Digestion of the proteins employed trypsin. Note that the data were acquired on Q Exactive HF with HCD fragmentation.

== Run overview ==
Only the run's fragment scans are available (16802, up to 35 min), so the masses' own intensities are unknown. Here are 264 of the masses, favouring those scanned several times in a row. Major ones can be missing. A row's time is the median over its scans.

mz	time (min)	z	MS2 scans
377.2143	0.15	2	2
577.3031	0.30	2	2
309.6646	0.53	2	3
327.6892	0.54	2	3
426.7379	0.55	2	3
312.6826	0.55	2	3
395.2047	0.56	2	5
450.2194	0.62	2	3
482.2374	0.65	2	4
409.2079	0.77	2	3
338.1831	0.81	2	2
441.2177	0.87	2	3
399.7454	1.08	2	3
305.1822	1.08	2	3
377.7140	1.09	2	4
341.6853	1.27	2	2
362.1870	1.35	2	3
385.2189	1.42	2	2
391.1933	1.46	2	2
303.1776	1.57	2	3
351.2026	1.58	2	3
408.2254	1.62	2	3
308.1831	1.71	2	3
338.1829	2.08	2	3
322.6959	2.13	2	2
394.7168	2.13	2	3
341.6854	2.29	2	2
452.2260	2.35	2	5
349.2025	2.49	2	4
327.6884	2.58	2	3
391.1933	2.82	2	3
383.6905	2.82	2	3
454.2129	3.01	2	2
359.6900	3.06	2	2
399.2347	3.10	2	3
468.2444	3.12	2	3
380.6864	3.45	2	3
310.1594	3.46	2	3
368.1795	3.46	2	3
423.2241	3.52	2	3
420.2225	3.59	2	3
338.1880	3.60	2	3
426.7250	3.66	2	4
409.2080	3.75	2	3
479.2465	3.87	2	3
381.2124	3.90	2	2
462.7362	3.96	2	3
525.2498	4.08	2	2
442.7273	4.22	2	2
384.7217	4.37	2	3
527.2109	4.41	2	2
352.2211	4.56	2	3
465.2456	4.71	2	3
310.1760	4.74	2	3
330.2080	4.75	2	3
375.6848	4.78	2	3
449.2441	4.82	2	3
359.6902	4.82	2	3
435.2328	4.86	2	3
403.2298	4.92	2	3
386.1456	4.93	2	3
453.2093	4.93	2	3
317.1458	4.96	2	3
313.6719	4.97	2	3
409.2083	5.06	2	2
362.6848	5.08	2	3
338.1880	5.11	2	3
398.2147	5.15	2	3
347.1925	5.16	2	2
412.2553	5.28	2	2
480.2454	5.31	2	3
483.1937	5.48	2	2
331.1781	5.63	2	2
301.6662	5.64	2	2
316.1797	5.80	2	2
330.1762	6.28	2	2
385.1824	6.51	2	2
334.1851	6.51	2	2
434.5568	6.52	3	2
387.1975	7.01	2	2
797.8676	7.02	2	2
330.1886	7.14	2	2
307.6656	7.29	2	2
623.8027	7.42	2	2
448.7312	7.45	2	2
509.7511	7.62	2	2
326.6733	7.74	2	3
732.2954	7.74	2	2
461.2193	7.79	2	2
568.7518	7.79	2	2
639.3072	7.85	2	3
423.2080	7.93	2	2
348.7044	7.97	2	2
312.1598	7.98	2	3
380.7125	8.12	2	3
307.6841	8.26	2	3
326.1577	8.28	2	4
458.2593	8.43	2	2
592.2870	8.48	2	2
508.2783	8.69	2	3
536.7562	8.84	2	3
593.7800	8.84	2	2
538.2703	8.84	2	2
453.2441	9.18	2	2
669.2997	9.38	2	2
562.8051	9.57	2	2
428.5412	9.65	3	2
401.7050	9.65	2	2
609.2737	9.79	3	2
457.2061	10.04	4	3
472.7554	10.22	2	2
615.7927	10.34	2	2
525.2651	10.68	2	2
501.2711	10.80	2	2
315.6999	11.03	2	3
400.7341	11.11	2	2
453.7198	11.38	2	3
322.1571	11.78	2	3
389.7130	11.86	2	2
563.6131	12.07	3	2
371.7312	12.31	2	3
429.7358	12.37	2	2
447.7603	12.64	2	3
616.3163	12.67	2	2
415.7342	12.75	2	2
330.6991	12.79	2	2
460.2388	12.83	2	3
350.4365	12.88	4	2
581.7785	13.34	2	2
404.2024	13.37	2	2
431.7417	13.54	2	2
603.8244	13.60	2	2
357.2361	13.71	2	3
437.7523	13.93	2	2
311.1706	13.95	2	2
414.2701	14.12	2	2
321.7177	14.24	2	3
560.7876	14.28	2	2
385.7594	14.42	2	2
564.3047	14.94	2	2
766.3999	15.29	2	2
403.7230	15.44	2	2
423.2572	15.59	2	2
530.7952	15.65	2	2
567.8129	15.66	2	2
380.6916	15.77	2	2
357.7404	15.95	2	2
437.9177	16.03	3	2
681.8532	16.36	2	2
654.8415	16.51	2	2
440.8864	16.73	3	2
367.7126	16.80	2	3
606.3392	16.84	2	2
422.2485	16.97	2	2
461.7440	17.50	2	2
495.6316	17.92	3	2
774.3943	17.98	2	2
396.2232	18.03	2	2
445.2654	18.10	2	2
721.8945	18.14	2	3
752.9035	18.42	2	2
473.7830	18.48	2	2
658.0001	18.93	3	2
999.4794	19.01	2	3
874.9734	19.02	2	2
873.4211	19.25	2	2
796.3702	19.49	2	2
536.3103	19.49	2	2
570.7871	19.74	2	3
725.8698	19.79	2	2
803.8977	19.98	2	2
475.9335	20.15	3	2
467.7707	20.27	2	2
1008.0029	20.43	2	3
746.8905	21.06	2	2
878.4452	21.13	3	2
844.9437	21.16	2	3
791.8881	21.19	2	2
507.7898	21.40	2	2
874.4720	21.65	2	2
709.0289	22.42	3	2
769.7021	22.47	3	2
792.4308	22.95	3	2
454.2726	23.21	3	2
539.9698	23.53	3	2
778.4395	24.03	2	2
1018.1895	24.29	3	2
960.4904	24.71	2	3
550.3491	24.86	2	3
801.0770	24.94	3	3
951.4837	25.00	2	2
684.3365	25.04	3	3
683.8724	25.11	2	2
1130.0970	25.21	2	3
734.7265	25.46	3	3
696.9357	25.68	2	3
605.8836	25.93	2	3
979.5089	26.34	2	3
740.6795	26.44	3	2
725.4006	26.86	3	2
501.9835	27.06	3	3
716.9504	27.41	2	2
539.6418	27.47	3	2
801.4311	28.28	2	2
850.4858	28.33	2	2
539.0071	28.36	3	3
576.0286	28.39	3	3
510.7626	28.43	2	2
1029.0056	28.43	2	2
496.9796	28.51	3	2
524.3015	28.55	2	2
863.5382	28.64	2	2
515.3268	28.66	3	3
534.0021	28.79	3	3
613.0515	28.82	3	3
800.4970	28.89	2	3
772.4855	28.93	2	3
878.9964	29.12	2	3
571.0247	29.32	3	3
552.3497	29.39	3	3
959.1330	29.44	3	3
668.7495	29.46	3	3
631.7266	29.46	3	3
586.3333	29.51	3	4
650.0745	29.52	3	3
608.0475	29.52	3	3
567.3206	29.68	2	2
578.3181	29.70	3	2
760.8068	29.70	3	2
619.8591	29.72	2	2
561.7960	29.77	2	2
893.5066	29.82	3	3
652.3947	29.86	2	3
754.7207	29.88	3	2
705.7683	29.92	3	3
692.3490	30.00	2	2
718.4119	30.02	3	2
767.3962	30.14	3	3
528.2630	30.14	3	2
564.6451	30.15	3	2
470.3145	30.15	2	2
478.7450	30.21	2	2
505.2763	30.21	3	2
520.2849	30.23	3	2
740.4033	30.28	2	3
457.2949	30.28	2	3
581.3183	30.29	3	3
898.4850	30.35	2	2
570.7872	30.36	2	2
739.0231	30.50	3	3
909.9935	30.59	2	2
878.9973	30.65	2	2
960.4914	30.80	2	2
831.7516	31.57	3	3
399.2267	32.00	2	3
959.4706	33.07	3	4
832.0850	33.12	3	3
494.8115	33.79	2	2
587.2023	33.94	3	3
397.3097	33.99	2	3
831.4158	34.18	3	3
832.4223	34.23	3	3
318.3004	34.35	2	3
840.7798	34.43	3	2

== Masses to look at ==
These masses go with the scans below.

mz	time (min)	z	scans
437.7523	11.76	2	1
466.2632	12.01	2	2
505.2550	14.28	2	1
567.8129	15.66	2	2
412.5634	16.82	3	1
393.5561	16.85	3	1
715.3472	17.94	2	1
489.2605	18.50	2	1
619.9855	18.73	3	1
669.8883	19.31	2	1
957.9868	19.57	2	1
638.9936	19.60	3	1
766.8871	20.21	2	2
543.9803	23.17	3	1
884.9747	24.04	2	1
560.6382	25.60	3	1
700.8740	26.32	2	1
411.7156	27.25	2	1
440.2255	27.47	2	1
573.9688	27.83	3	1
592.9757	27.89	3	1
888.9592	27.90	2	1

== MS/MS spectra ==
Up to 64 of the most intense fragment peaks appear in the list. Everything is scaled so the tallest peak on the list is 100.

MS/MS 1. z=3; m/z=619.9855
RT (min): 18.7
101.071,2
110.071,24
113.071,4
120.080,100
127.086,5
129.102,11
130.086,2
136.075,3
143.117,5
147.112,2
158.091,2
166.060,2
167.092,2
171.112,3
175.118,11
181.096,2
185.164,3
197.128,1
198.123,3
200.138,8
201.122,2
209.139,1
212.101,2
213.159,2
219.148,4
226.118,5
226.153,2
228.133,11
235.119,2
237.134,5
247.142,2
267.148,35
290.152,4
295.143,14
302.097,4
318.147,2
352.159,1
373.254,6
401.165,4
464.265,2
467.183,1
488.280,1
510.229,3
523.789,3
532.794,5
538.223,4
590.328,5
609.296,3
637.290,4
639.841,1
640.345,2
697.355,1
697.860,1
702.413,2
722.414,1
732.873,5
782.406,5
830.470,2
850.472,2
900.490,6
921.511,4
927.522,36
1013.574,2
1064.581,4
Rank 1: FFVADDVHPQTLDVVR - 99%
Fragment ions:
175.12 → y1
373.25 → y3
488.28 → y4
702.41 → y6
830.47 → y7
927.52 → y8
464.27 → y8^2
1064.58 → y9
532.79 → y9^2
639.84 → y11^2
697.36 → y12^2
732.87 → y13^2
782.41 → y14^2
295.14 → b2
158.09 → y1-NH3
523.79 → y9-H2O^2
267.15 → a2
143.12 → int. VA-CO
171.11 → int. VA
198.12 → int. PQ-CO
209.14 → int. VH-CO
219.15 → int. FV-CO
226.12 → int. PQ
235.12 → int. HP
237.13 → int. VH
247.14 → int. FV
302.10 → int. ADD
352.16 → int. DVH
401.17 → int. VADD
467.18 → int. DDVH
101.07 → imm(Q)
110.07 → imm(H)
120.08 → imm(F)
640.35 → y11^2 iso1
697.86 → y12^2 iso1

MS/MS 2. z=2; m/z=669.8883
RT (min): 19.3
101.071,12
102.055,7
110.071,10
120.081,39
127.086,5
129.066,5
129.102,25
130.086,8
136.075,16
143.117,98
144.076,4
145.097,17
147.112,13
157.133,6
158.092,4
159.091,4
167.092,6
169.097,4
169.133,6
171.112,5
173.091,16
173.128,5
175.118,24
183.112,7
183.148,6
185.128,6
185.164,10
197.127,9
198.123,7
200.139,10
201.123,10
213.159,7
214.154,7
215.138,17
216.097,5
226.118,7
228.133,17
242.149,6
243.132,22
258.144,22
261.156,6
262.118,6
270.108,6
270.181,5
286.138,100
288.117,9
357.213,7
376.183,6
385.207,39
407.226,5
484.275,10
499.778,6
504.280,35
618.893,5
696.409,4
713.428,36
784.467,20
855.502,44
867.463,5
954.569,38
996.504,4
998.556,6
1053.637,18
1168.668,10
Rank 1: (+57.02)-LDVVAAPSILQR - 85% / something else - 15%
Fragment ions:
175.12 → y1
713.43 → y6
357.21 → y6^2
784.47 → y7
855.50 → y8
954.57 → y9
1053.64 → y10
1168.67 → y11
171.11 → b1
286.14 → b2
385.21 → b3
484.28 → b4
158.09 → y1-NH3
143.12 → a1
258.14 → a2
169.10 → int. AP
173.13 → int. SI-CO
183.11 → int. SI-H2O
201.12 → int. SI
214.15 → int. LQ-CO
242.15 → int. LQ
270.18 → int. VVA
101.07 → imm(Q)

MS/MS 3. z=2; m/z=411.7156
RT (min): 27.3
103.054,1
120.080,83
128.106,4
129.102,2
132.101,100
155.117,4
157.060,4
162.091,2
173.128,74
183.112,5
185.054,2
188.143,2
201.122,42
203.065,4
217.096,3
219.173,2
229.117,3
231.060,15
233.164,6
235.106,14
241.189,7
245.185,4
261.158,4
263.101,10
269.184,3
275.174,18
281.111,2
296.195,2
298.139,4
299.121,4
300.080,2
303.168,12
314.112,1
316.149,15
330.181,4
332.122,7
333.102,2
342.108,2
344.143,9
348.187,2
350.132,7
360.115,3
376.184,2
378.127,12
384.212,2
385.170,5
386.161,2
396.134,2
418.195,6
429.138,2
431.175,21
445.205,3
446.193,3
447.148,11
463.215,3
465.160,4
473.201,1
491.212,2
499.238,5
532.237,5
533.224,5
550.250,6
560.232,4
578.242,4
Rank 1: SLDDFLL - 90%
Fragment ions:
132.10 → y1
245.19 → y2
201.12 → b2
316.15 → b3
431.18 → b4
578.24 → b5
183.11 → b2-H2O
298.14 → b3-H2O
560.23 → b5-H2O
173.13 → a2
550.25 → a5
203.07 → int. DD-CO
229.12 → int. LD
231.06 → int. DD
233.16 → int. FL-CO
235.11 → int. DF-CO
261.16 → int. FL
263.10 → int. DF
344.14 → int. LDD
376.18 → int. DFL
378.13 → int. DDF
491.21 → int. LDDF
120.08 → imm(F)

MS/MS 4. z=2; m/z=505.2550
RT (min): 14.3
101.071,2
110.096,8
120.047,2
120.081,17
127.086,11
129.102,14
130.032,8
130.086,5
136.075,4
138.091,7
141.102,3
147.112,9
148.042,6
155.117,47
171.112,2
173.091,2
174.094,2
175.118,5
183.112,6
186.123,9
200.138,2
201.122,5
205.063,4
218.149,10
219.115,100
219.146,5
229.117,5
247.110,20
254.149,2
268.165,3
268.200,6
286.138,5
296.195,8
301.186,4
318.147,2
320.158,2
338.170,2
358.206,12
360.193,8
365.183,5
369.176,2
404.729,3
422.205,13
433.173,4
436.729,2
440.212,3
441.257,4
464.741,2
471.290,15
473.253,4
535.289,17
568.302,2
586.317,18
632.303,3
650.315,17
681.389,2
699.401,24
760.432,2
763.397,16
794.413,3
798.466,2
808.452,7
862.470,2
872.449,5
Rank 1: M(+15.99)VIDLGM(+15.99)AK - 99%
Fragment ions:
147.11 → y1
218.15 → y2
365.18 → y3
422.21 → y4
535.29 → y5
650.32 → y6
763.40 → y7
862.47 → y8
247.11 → b2
360.19 → b3
129.10 → y1-H2O
130.09 → y1-NH3
200.14 → y2-H2O
201.12 → y2-NH3
301.19 → y3-CH4SO
358.21 → y4-CH4SO
471.29 → y5-CH4SO
586.32 → y6-CH4SO
632.30 → y6-H2O
699.40 → y7-CH4SO
798.47 → y8-CH4SO
183.11 → b2-CH4SO
296.20 → b3-CH4SO
120.05 → a1
219.12 → a2
473.25 → precursor-CH4SO^2
171.11 → int. LG
205.06 → int. GM(+15.99)
229.12 → int. ID
286.14 → int. DLG
318.15 → int. LGM(+15.99)
433.17 → int. DLGM(+15.99)

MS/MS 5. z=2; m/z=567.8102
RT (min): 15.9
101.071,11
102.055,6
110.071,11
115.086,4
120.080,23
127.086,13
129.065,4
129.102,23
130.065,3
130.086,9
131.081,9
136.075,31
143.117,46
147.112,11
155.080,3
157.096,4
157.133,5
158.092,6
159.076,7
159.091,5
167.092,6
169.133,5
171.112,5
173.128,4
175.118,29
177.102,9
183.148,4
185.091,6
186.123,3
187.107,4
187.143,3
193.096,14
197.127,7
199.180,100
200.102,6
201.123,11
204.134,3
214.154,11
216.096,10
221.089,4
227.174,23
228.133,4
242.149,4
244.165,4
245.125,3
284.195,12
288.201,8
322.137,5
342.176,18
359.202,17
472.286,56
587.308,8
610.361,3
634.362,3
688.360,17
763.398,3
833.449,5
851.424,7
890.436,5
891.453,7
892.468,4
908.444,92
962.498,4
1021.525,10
Rank 1: IIGYTDLPSR - 99%
Fragment ions:
175.12 → y1
359.20 → y3
472.29 → y4
587.31 → y5
688.36 → y6
851.42 → y7
908.44 → y8
1021.53 → y9
227.17 → b2
284.20 → b3
158.09 → y1-NH3
245.13 → y2-NH3
342.18 → y3-NH3
890.44 → y8-H2O
199.18 → a2
143.12 → int. IG-CO
157.10 → int. PS-CO
171.11 → int. IG
185.09 → int. PS
193.10 → int. GY-CO
221.09 → int. GY
322.14 → int. GYT
136.08 → imm(Y)

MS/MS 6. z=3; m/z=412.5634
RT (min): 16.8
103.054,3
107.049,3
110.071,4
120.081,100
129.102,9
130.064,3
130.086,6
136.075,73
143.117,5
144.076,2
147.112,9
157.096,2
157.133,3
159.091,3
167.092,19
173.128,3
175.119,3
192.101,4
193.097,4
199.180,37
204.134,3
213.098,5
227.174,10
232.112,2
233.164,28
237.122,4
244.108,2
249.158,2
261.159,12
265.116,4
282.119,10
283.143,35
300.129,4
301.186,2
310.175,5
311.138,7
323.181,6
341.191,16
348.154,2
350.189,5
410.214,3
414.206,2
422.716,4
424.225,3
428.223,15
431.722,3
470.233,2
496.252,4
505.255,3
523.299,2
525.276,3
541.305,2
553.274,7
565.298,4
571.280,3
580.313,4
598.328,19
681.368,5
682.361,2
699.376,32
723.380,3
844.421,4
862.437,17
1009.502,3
Rank 1: ILFYTGLSH(+57.02)K - 75% / something else - 25%
Fragment ions:
147.11 → y1
341.19 → y2
428.22 → y3
541.31 → y4
598.33 → y5
699.38 → y6
350.19 → y6^2
862.44 → y7
431.72 → y7^2
1009.50 → y8
505.26 → y8^2
227.17 → b2
129.10 → y1-H2O
130.09 → y1-NH3
323.18 → y2-H2O
410.21 → y3-H2O
523.30 → y4-H2O
580.31 → y5-H2O
681.37 → y6-H2O
844.42 → y7-H2O
422.72 → y7-H2O^2
496.25 → y8-H2O^2
199.18 → a2
233.16 → int. LF-CO
237.12 → int. YT-CO
261.16 → int. LF
265.12 → int. YT
282.12 → int. SH(+57.02)
283.14 → int. FY-CO
311.14 → int. FY
110.07 → imm(H)
120.08 → imm(F)
136.08 → imm(Y)

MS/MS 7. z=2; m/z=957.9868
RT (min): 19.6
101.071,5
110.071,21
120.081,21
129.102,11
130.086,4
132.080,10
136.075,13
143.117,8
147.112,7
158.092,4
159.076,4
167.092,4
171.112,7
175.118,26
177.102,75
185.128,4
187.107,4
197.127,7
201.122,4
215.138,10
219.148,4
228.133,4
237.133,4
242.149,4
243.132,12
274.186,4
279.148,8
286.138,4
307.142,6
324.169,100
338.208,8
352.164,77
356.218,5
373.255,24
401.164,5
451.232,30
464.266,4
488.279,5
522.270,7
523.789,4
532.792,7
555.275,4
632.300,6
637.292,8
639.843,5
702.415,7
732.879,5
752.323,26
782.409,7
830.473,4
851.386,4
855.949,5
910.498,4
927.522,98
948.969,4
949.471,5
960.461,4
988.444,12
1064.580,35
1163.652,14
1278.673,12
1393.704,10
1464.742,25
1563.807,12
Compared with scan 1, this peptide measures about 57.02 Da heavier. The peaks in common include that scan's y7, y8, y8^2, y9, y9^2, y11^2, y13^2 and y14^2. Moved by the same mass: that scan's b2 to 352.16.
Rank 1: (+57.02)-FFVADDVHPQTLDVVR - 90%
Fragment ions:
175.12 → y1
274.19 → y2
373.26 → y3
488.28 → y4
702.42 → y6
830.47 → y7
927.52 → y8
464.27 → y8^2
1064.58 → y9
532.79 → y9^2
1163.65 → y10
1278.67 → y11
639.84 → y11^2
1393.70 → y12
1464.74 → y13
732.88 → y13^2
1563.81 → y14
782.41 → y14^2
855.95 → y15^2
352.16 → b2
451.23 → b3
522.27 → b4
637.29 → b5
752.32 → b6
851.39 → b7
988.44 → b8
158.09 → y1-NH3
910.50 → y8-NH3
523.79 → y9-H2O^2
177.10 → a1
324.17 → a2
960.46 → a8
949.47 → precursor-NH3^2
143.12 → int. VA-CO
171.11 → int. VA
197.13 → int. TL-H2O
215.14 → int. TL
237.13 → int. VH
286.14 → int. VAD
401.16 → int. VADD
555.28 → int. PQTLD
101.07 → imm(Q)
110.07 → imm(H)
120.08 → imm(F)

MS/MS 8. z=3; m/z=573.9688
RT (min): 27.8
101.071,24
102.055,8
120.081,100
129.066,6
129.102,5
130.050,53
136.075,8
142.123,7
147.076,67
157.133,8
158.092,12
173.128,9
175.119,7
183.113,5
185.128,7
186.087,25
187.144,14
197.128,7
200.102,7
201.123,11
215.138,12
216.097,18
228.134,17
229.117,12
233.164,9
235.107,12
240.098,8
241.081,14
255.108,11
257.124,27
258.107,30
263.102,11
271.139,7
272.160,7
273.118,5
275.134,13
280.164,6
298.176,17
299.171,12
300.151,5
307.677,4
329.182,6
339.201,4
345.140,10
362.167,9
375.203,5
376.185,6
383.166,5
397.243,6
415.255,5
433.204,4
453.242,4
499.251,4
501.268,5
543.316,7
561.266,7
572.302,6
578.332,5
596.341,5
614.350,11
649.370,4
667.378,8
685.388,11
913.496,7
Rank 1: ITTVQAAIDFINASQQ - 99%
Fragment ions:
147.08 → y1
275.13 → y2
362.17 → y3
433.20 → y4
215.14 → b2
415.26 → b4
543.32 → b5
614.35 → b6
685.39 → b7
913.50 → b9
129.07 → y1-H2O
130.05 → y1-NH3
257.12 → y2-H2O
258.11 → y2-NH3
345.14 → y3-NH3
197.13 → b2-H2O
298.18 → b3-H2O
397.24 → b4-H2O
596.34 → b6-H2O
667.38 → b7-H2O
187.14 → a2
157.13 → int. AI-CO
158.09 → int. NA-CO
173.13 → int. TV-CO
183.11 → int. TV-H2O
185.13 → int. AI
186.09 → int. NA
200.10 → int. QA
201.12 → int. TV
216.10 → int. SQ
228.13 → int. VQ
229.12 → int. ID
235.11 → int. DF-CO
255.11 → int. NAS-H2O
263.10 → int. DF
271.14 → int. QAA
273.12 → int. NAS
299.17 → int. VQA
329.18 → int. TVQ
375.20 → int. FIN
376.19 → int. IDF
101.07 → imm(Q)
120.08 → imm(F)

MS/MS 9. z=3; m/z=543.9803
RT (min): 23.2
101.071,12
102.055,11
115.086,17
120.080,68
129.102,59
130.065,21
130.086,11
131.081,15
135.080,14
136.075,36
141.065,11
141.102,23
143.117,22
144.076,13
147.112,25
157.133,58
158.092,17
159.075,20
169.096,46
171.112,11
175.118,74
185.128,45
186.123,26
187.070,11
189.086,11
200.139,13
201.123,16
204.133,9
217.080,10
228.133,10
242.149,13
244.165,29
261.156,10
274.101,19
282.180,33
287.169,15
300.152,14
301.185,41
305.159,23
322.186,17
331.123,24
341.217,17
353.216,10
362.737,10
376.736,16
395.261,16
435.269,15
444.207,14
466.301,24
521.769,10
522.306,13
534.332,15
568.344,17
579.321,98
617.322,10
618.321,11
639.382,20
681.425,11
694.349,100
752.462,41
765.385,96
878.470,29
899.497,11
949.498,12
Rank 1: (+57.02)-TKPAILALADGSIFR - 85% / something else - 15%
Fragment ions:
175.12 → y1
322.19 → y2
435.27 → y3
522.31 → y4
579.32 → y5
694.35 → y6
765.39 → y7
878.47 → y8
949.50 → y9
159.08 → b1
287.17 → b2
228.13 → b4^2
568.34 → b5
681.43 → b6
341.22 → b6^2
752.46 → b7
376.74 → b7^2
158.09 → y1-NH3
305.16 → y2-NH3
131.08 → a1
141.10 → int. PA-CO
157.13 → int. AI-CO
169.10 → int. PA
185.13 → int. AI
187.07 → int. AD
201.12 → int. SI
261.16 → int. IF
282.18 → int. PAI
300.15 → int. LAD
331.12 → int. ADGS
395.26 → int. PAIL
466.30 → int. PAILA
120.08 → imm(F)

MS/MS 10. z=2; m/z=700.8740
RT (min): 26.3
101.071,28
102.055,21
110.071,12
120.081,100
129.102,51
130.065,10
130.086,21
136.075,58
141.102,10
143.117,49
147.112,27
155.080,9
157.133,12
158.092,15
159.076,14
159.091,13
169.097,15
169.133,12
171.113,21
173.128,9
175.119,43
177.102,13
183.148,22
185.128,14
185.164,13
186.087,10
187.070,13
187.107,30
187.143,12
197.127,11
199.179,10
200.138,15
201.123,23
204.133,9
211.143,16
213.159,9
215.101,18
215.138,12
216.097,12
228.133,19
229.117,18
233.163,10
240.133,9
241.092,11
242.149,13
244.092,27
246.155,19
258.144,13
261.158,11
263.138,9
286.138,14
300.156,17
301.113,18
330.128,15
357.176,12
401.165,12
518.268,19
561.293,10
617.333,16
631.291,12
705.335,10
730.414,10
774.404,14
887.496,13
Rank 1: DVDALLNVLSDAR - 99%
Fragment ions:
175.12 → y1
246.16 → y2
561.29 → y5
774.40 → y7
887.50 → y8
215.10 → b2
330.13 → b3
401.17 → b4
158.09 → y1-NH3
187.11 → a2

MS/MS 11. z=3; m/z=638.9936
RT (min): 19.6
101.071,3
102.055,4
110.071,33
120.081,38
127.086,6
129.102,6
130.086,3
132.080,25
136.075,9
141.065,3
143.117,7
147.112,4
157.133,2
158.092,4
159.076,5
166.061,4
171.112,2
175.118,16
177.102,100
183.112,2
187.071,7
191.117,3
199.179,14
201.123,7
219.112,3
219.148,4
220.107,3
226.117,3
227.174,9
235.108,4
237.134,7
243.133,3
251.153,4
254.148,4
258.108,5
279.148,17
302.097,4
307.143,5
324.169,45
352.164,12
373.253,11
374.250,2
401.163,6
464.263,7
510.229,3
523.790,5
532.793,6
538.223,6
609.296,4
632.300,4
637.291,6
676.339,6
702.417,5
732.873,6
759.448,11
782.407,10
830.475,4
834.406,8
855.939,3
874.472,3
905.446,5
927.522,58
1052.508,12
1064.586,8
Same neutral mass as scan 7, in a different charge state and at about the same time. Recurring here: scan 7's y7, y8, y8^2, y9, y9^2, y13^2, y14^2 and y15^2.
Rank 1: (+57.02)-FFVADDVHPQTLDVVR - 85% / something else - 15%
Fragment ions:
175.12 → y1
373.25 → y3
702.42 → y6
830.48 → y7
927.52 → y8
464.26 → y8^2
1064.59 → y9
532.79 → y9^2
732.87 → y13^2
782.41 → y14^2
855.94 → y15^2
352.16 → b2
637.29 → b5
158.09 → y1-NH3
523.79 → y9-H2O^2
177.10 → a1
324.17 → a2
609.30 → a5
143.12 → int. VA-CO
159.08 → int. AD-CO
171.11 → int. VA
187.07 → int. AD
226.12 → int. PQ
237.13 → int. VH
302.10 → int. ADD
401.16 → int. VADD
101.07 → imm(Q)
110.07 → imm(H)
120.08 → imm(F)

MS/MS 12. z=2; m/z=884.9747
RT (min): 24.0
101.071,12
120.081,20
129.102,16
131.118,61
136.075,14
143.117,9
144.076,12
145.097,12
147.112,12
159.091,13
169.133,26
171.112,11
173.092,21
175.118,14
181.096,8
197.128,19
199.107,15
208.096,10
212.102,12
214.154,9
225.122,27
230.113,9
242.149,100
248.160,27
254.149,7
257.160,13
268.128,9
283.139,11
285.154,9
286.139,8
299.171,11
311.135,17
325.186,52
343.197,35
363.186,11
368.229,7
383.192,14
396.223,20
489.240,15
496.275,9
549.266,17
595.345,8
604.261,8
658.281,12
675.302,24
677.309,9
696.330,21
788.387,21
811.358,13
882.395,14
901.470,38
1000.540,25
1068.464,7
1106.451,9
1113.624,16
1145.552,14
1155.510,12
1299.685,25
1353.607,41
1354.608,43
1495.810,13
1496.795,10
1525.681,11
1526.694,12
Rank 1: TATPVGELVLIADEQGR - 99%
Fragment ions:
175.12 → y1
489.24 → y4
604.26 → y5
675.30 → y6
788.39 → y7
901.47 → y8
1000.54 → y9
1113.62 → y10
1299.69 → y12
1495.81 → y14
173.09 → b2
658.28 → y6-NH3
145.10 → a2
254.15 → int. PVG
268.13 → int. VGE-H2O
286.14 → int. VGE
383.19 → int. PVGE
496.28 → int. PVGEL
595.35 → int. PVGELV
101.07 → imm(Q)

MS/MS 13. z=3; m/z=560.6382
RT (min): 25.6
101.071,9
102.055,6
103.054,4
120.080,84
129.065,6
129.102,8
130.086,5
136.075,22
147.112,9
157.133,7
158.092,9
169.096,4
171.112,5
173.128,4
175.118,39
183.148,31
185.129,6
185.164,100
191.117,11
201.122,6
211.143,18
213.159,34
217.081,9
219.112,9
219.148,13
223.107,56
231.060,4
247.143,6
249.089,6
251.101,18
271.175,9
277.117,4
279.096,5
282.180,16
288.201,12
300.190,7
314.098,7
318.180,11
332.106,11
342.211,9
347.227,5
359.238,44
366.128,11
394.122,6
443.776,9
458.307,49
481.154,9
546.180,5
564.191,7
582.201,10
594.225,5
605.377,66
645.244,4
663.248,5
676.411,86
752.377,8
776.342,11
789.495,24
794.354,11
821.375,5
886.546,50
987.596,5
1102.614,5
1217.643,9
Rank 1: VISYDDTPLAFVALR - 99%
Fragment ions:
175.12 → y1
288.20 → y2
359.24 → y3
458.31 → y4
605.38 → y5
676.41 → y6
789.50 → y7
886.55 → y8
443.78 → y8^2
987.60 → y9
1102.61 → y10
1217.64 → y11
213.16 → b2
300.19 → b3
794.35 → b7
158.09 → y1-NH3
271.18 → y2-NH3
342.21 → y3-NH3
282.18 → b3-H2O
776.34 → b7-H2O
185.16 → a2
157.13 → int. LA-CO
171.11 → int. VA
173.13 → int. IS-CO
183.15 → int. PL-CO
185.13 → int. LA
191.12 → int. AF-CO
201.12 → int. IS
211.14 → int. PL
217.08 → int. DT
219.11 → int. AF
219.15 → int. FV-CO
223.11 → int. SY-CO
231.06 → int. DD
247.14 → int. FV
251.10 → int. SY
279.10 → int. YD
314.10 → int. DDT-H2O
318.18 → int. AFV
332.11 → int. DDT
366.13 → int. SYD
394.12 → int. YDD
481.15 → int. SYDD
120.08 → imm(F)
136.08 → imm(Y)

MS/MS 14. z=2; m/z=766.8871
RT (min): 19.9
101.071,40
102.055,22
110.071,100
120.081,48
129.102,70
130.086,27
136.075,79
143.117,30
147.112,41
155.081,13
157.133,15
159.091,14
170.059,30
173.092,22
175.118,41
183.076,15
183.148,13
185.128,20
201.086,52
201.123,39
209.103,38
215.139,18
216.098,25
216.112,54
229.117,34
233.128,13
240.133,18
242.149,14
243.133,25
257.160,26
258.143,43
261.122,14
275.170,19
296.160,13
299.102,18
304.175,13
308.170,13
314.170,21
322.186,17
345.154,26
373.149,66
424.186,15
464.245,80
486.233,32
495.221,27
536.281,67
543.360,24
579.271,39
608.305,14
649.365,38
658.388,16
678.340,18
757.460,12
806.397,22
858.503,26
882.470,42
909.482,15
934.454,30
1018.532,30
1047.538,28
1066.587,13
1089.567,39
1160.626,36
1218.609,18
Rank 1: EALEAC(+57.02)TVDLAALR selected as M+1 - 90%
Fragment ions:
175.12 → y1
543.36 → y5
658.39 → y6
757.46 → y7
858.50 → y8
1018.53 → y9
1089.57 → y10
1218.61 → y11
201.09 → b2
314.17 → b3
536.28 → y10-H2O^2
183.08 → b2-H2O
296.16 → b3-H2O
102.06 → a1
173.09 → a2

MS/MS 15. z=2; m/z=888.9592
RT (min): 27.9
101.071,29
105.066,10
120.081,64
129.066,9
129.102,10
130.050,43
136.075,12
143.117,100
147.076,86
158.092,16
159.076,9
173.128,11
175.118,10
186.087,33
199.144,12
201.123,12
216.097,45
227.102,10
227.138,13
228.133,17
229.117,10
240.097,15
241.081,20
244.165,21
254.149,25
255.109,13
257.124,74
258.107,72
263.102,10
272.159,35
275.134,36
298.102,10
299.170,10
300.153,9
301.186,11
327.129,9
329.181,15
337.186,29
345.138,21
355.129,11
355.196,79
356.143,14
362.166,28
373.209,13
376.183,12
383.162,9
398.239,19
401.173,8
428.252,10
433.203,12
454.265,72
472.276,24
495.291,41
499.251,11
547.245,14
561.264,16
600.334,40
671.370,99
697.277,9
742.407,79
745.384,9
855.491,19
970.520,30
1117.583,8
Against scan 8, this peptide measures about 57.02 Da heavier. The peaks in common include scan 8's y1, y2, y3 and y4. Moved by the same mass: scan 8's b2 to 272.16, b4 to 472.28, b5 to 600.33, b6 to 671.37, b7 to 742.41.
Rank 1: (+57.02)-ITTVQAAIDFINASQQ - 75% / something else - 25%
Fragment ions:
147.08 → y1
275.13 → y2
362.17 → y3
433.20 → y4
547.25 → y5
272.16 → b2
373.21 → b3
472.28 → b4
600.33 → b5
671.37 → b6
742.41 → b7
855.49 → b8
970.52 → b9
1117.58 → b10
129.07 → y1-H2O
130.05 → y1-NH3
257.12 → y2-H2O
258.11 → y2-NH3
345.14 → y3-NH3
254.15 → b2-H2O
355.20 → b3-H2O
454.27 → b4-H2O
143.12 → a1
244.17 → a2
158.09 → int. NA-CO
159.08 → int. AS
173.13 → int. TV-CO
186.09 → int. NA
201.12 → int. TV
216.10 → int. SQ
228.13 → int. VQ
229.12 → int. ID
263.10 → int. DF
299.17 → int. VQA
300.15 → int. AID
329.18 → int. TVQ
376.18 → int. IDF
401.17 → int. NASQ
101.07 → imm(Q)
120.08 → imm(F)

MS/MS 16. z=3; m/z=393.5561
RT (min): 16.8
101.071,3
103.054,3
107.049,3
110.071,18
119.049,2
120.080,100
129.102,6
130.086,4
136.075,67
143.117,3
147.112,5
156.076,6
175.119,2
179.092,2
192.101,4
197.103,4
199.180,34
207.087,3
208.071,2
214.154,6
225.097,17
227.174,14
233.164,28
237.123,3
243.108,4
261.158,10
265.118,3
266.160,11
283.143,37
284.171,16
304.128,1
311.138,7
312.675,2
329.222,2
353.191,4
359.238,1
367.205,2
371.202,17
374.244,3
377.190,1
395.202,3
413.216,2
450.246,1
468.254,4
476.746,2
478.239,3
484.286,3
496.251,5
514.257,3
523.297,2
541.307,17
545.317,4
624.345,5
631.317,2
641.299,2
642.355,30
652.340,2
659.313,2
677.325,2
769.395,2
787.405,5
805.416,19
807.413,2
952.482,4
Rank 1: ILFYTGLSHK - 99%
Fragment ions:
147.11 → y1
284.17 → y2
371.20 → y3
484.29 → y4
541.31 → y5
642.36 → y6
805.42 → y7
952.48 → y8
476.75 → y8^2
227.17 → b2
374.24 → b3
129.10 → y1-H2O
130.09 → y1-NH3
266.16 → y2-H2O
353.19 → y3-H2O
523.30 → y5-H2O
624.35 → y6-H2O
312.68 → y6-H2O^2
787.41 → y7-H2O
199.18 → a2
197.10 → int. SH-CO
207.09 → int. SH-H2O
225.10 → int. SH
233.16 → int. LF-CO
237.12 → int. YT-CO
261.16 → int. LF
265.12 → int. YT
283.14 → int. FY-CO
311.14 → int. FY
395.20 → int. GLSH
110.07 → imm(H)
120.08 → imm(F)
136.08 → imm(Y)

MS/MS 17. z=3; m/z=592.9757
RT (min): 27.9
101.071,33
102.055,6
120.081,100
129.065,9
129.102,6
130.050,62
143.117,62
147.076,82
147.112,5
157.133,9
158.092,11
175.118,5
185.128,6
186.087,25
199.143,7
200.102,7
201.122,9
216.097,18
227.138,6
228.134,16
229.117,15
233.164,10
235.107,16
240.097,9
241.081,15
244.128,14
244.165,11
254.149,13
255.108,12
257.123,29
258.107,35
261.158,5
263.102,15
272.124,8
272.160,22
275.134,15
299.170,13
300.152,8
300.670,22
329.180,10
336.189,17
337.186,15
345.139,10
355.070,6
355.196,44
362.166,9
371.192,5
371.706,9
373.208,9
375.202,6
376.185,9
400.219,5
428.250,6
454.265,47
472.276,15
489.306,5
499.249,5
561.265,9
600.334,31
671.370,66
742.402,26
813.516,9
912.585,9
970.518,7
Against scan 8, the neutral mass is about 57.02 Da heavier. Recurring here: scan 8's y1, y2 and y3. Shifted by that mass: scan 8's b2 to 272.16, b4 to 472.28, b5 to 600.33, b6 to 671.37, b7 to 742.40.
Rank 1: (+57.02)-ITTVQAAIDFINASQQ - 75% / something else - 25%
Fragment ions:
147.08 → y1
275.13 → y2
362.17 → y3
272.16 → b2
373.21 → b3
472.28 → b4
600.33 → b5
671.37 → b6
742.40 → b7
970.52 → b9
129.07 → y1-H2O
130.05 → y1-NH3
257.12 → y2-H2O
258.11 → y2-NH3
345.14 → y3-NH3
254.15 → b2-H2O
355.20 → b3-H2O
454.27 → b4-H2O
143.12 → a1
244.17 → a2
157.13 → int. AI-CO
158.09 → int. NA-CO
185.13 → int. AI
186.09 → int. NA
200.10 → int. QA
201.12 → int. TV
216.10 → int. SQ
228.13 → int. VQ
229.12 → int. ID
233.16 → int. FI-CO
235.11 → int. DF-CO
261.16 → int. FI
263.10 → int. DF
299.17 → int. VQA
300.15 → int. AID
329.18 → int. TVQ
371.19 → int. AAID
375.20 → int. FIN
376.19 → int. IDF
400.22 → int. TVQA
101.07 → imm(Q)
120.08 → imm(F)

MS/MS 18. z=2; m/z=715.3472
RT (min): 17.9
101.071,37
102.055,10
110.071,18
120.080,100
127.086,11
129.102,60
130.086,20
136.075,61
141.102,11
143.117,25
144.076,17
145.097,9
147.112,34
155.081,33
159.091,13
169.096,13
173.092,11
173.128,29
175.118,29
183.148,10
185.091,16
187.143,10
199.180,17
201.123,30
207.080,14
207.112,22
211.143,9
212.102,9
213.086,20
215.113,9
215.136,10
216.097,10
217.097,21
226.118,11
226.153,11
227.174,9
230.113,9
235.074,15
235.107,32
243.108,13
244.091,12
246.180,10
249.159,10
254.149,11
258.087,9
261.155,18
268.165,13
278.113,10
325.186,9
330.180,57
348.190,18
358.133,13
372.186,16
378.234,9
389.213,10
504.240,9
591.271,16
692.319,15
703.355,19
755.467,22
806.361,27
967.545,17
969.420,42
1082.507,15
Rank 1: FSLLYNTSDQNK - 99%
Fragment ions:
147.11 → y1
261.16 → y2
389.21 → y3
504.24 → y4
591.27 → y5
692.32 → y6
806.36 → y7
969.42 → y8
1082.51 → y9
235.11 → b2
348.19 → b3
129.10 → y1-H2O
130.09 → y1-NH3
372.19 → y3-NH3
217.10 → b2-H2O
330.18 → b3-H2O
207.11 → a2
173.13 → int. SL-CO
199.18 → int. LL-CO
201.12 → int. SL
215.11 → int. QN-CO
216.10 → int. NT
227.17 → int. LL
243.11 → int. QN
244.09 → int. DQ
278.11 → int. YN
358.13 → int. DQN
101.07 → imm(Q)
120.08 → imm(F)
136.08 → imm(Y)

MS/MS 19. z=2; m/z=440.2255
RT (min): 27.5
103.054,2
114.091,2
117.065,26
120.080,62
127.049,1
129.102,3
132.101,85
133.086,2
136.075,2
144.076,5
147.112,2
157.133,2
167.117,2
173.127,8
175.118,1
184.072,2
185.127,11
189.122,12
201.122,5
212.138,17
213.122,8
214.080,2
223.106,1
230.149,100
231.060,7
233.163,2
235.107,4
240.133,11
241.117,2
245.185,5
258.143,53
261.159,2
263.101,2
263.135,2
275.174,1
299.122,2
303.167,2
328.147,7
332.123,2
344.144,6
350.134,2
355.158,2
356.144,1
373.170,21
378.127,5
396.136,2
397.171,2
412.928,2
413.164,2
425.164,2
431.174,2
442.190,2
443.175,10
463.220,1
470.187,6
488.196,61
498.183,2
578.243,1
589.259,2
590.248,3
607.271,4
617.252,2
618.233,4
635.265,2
Compared with scan 3, the neutral mass is about 57.02 Da heavier. Shared peaks include that scan's y1 and y2. Moved by the same mass: scan 3's b2 to 258.14, b3 to 373.17, b4 to 488.20, b5 to 635.27.
Rank 1: (+57.02)-SLDDFLL - 50% / something else - 50%
Fragment ions:
132.10 → y1
245.19 → y2
258.14 → b2
373.17 → b3
488.20 → b4
635.27 → b5
114.09 → y1-H2O
240.13 → b2-H2O
355.16 → b3-H2O
470.19 → b4-H2O
617.25 → b5-H2O
117.07 → a1
230.15 → a2
607.27 → a5
231.06 → int. DD
233.16 → int. FL-CO
235.11 → int. DF-CO
261.16 → int. FL
263.10 → int. DF
344.14 → int. LDD
378.13 → int. DDF
120.08 → imm(F)

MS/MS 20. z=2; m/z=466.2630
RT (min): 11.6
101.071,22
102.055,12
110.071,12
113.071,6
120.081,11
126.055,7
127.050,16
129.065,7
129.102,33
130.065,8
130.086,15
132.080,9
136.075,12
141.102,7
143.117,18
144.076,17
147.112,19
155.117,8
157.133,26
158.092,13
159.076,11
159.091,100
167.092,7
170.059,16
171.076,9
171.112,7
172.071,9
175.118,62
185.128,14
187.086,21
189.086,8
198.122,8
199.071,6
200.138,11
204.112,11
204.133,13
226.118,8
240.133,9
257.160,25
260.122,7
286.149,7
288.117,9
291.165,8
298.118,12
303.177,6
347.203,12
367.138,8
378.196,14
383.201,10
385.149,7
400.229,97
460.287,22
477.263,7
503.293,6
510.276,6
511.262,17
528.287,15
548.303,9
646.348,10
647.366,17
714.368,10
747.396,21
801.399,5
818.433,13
Rank 1: LATE(+57.02)IATR - 90%
Fragment ions:
175.12 → y1
347.20 → y3
460.29 → y4
646.35 → y5
747.40 → y6
818.43 → y7
185.13 → b2
158.09 → y1-NH3
801.40 → y7-NH3
157.13 → a2

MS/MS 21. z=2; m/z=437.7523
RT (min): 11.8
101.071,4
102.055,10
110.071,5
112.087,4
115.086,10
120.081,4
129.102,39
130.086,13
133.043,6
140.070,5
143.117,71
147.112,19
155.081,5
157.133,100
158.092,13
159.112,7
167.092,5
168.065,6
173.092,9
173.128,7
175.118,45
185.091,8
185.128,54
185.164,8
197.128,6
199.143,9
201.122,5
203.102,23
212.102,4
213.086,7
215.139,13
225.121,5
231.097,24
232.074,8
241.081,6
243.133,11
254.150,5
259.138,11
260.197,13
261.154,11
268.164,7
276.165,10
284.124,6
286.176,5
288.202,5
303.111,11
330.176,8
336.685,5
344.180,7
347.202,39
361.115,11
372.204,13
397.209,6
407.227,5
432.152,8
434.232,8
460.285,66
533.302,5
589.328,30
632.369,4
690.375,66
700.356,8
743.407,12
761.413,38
Relative to scan 20, the neutral mass is about 57.02 Da lighter. Recurring here: that scan's b2, y1, y3 and y4. Moved by the same mass: that scan's y5 to 589.33, y6 to 690.38, y7 to 761.41.
Rank 1: LATEIATR - 99%
Fragment ions:
175.12 → y1
276.17 → y2
347.20 → y3
460.29 → y4
589.33 → y5
690.38 → y6
761.41 → y7
185.13 → b2
286.18 → b3
158.09 → y1-NH3
259.14 → y2-NH3
330.18 → y3-NH3
336.69 → y6-H2O^2
743.41 → y7-H2O
372.20 → y7-H2O^2
268.16 → b3-H2O
397.21 → b4-H2O
157.13 → a2
155.08 → int. AT-H2O
173.09 → int. AT
203.10 → int. TE-CO
213.09 → int. TE-H2O
215.14 → int. EI-CO
225.12 → int. EI-H2O
231.10 → int. TE
243.13 → int. EI
344.18 → int. TEI
102.06 → imm(E)
112.09 → imm(R-NH3)

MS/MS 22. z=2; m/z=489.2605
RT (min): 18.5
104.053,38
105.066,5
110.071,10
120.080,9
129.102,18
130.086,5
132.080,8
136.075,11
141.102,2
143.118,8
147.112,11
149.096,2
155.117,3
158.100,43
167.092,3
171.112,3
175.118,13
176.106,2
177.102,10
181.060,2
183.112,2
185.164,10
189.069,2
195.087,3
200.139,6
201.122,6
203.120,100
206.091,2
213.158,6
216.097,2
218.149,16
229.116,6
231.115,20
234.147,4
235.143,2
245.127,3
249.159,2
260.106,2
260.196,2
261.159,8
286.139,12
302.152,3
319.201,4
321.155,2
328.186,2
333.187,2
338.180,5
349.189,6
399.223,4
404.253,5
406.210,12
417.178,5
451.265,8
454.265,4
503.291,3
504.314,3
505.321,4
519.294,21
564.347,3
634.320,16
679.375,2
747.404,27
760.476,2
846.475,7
Rank 1: MVIDLGMAK - 99%
Fragment ions:
147.11 → y1
218.15 → y2
349.19 → y3
406.21 → y4
519.29 → y5
634.32 → y6
747.40 → y7
846.48 → y8
231.12 → b2
129.10 → y1-H2O
130.09 → y1-NH3
200.14 → y2-H2O
201.12 → y2-NH3
203.12 → a2
143.12 → int. LG-CO
171.11 → int. LG
185.16 → int. VI-CO
189.07 → int. GM
213.16 → int. VI
229.12 → int. ID
260.11 → int. GMA
286.14 → int. DLG
302.15 → int. LGM
328.19 → int. VID
399.22 → int. IDLG
417.18 → int. DLGM
104.05 → imm(M)

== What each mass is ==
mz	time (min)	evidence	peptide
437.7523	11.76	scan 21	LATEIATR
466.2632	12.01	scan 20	LATE(+57.02)IATR
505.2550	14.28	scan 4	M(+15.99)VIDLGM(+15.99)AK
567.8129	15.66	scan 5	IIGYTDLPSR
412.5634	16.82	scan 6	ILFYTGLSH(+57.02)K (uncertain)
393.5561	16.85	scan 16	ILFYTGLSHK
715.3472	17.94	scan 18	FSLLYNTSDQNK
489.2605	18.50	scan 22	MVIDLGMAK
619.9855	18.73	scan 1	FFVADDVHPQTLDVVR
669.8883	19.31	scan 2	(+57.02)-LDVVAAPSILQR
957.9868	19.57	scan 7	(+57.02)-FFVADDVHPQTLDVVR
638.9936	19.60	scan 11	(+57.02)-FFVADDVHPQTLDVVR
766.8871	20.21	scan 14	EALEAC(+57.02)TVDLAALR selected as M+1
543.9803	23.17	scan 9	(+57.02)-TKPAILALADGSIFR
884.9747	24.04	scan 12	TATPVGELVLIADEQGR
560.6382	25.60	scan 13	VISYDDTPLAFVALR
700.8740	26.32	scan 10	DVDALLNVLSDAR
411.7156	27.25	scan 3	SLDDFLL
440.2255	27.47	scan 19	(+57.02)-SLDDFLL (uncertain)
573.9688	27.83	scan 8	ITTVQAAIDFINASQQ
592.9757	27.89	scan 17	(+57.02)-ITTVQAAIDFINASQQ (uncertain)
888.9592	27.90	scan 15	(+57.02)-ITTVQAAIDFINASQQ (uncertain)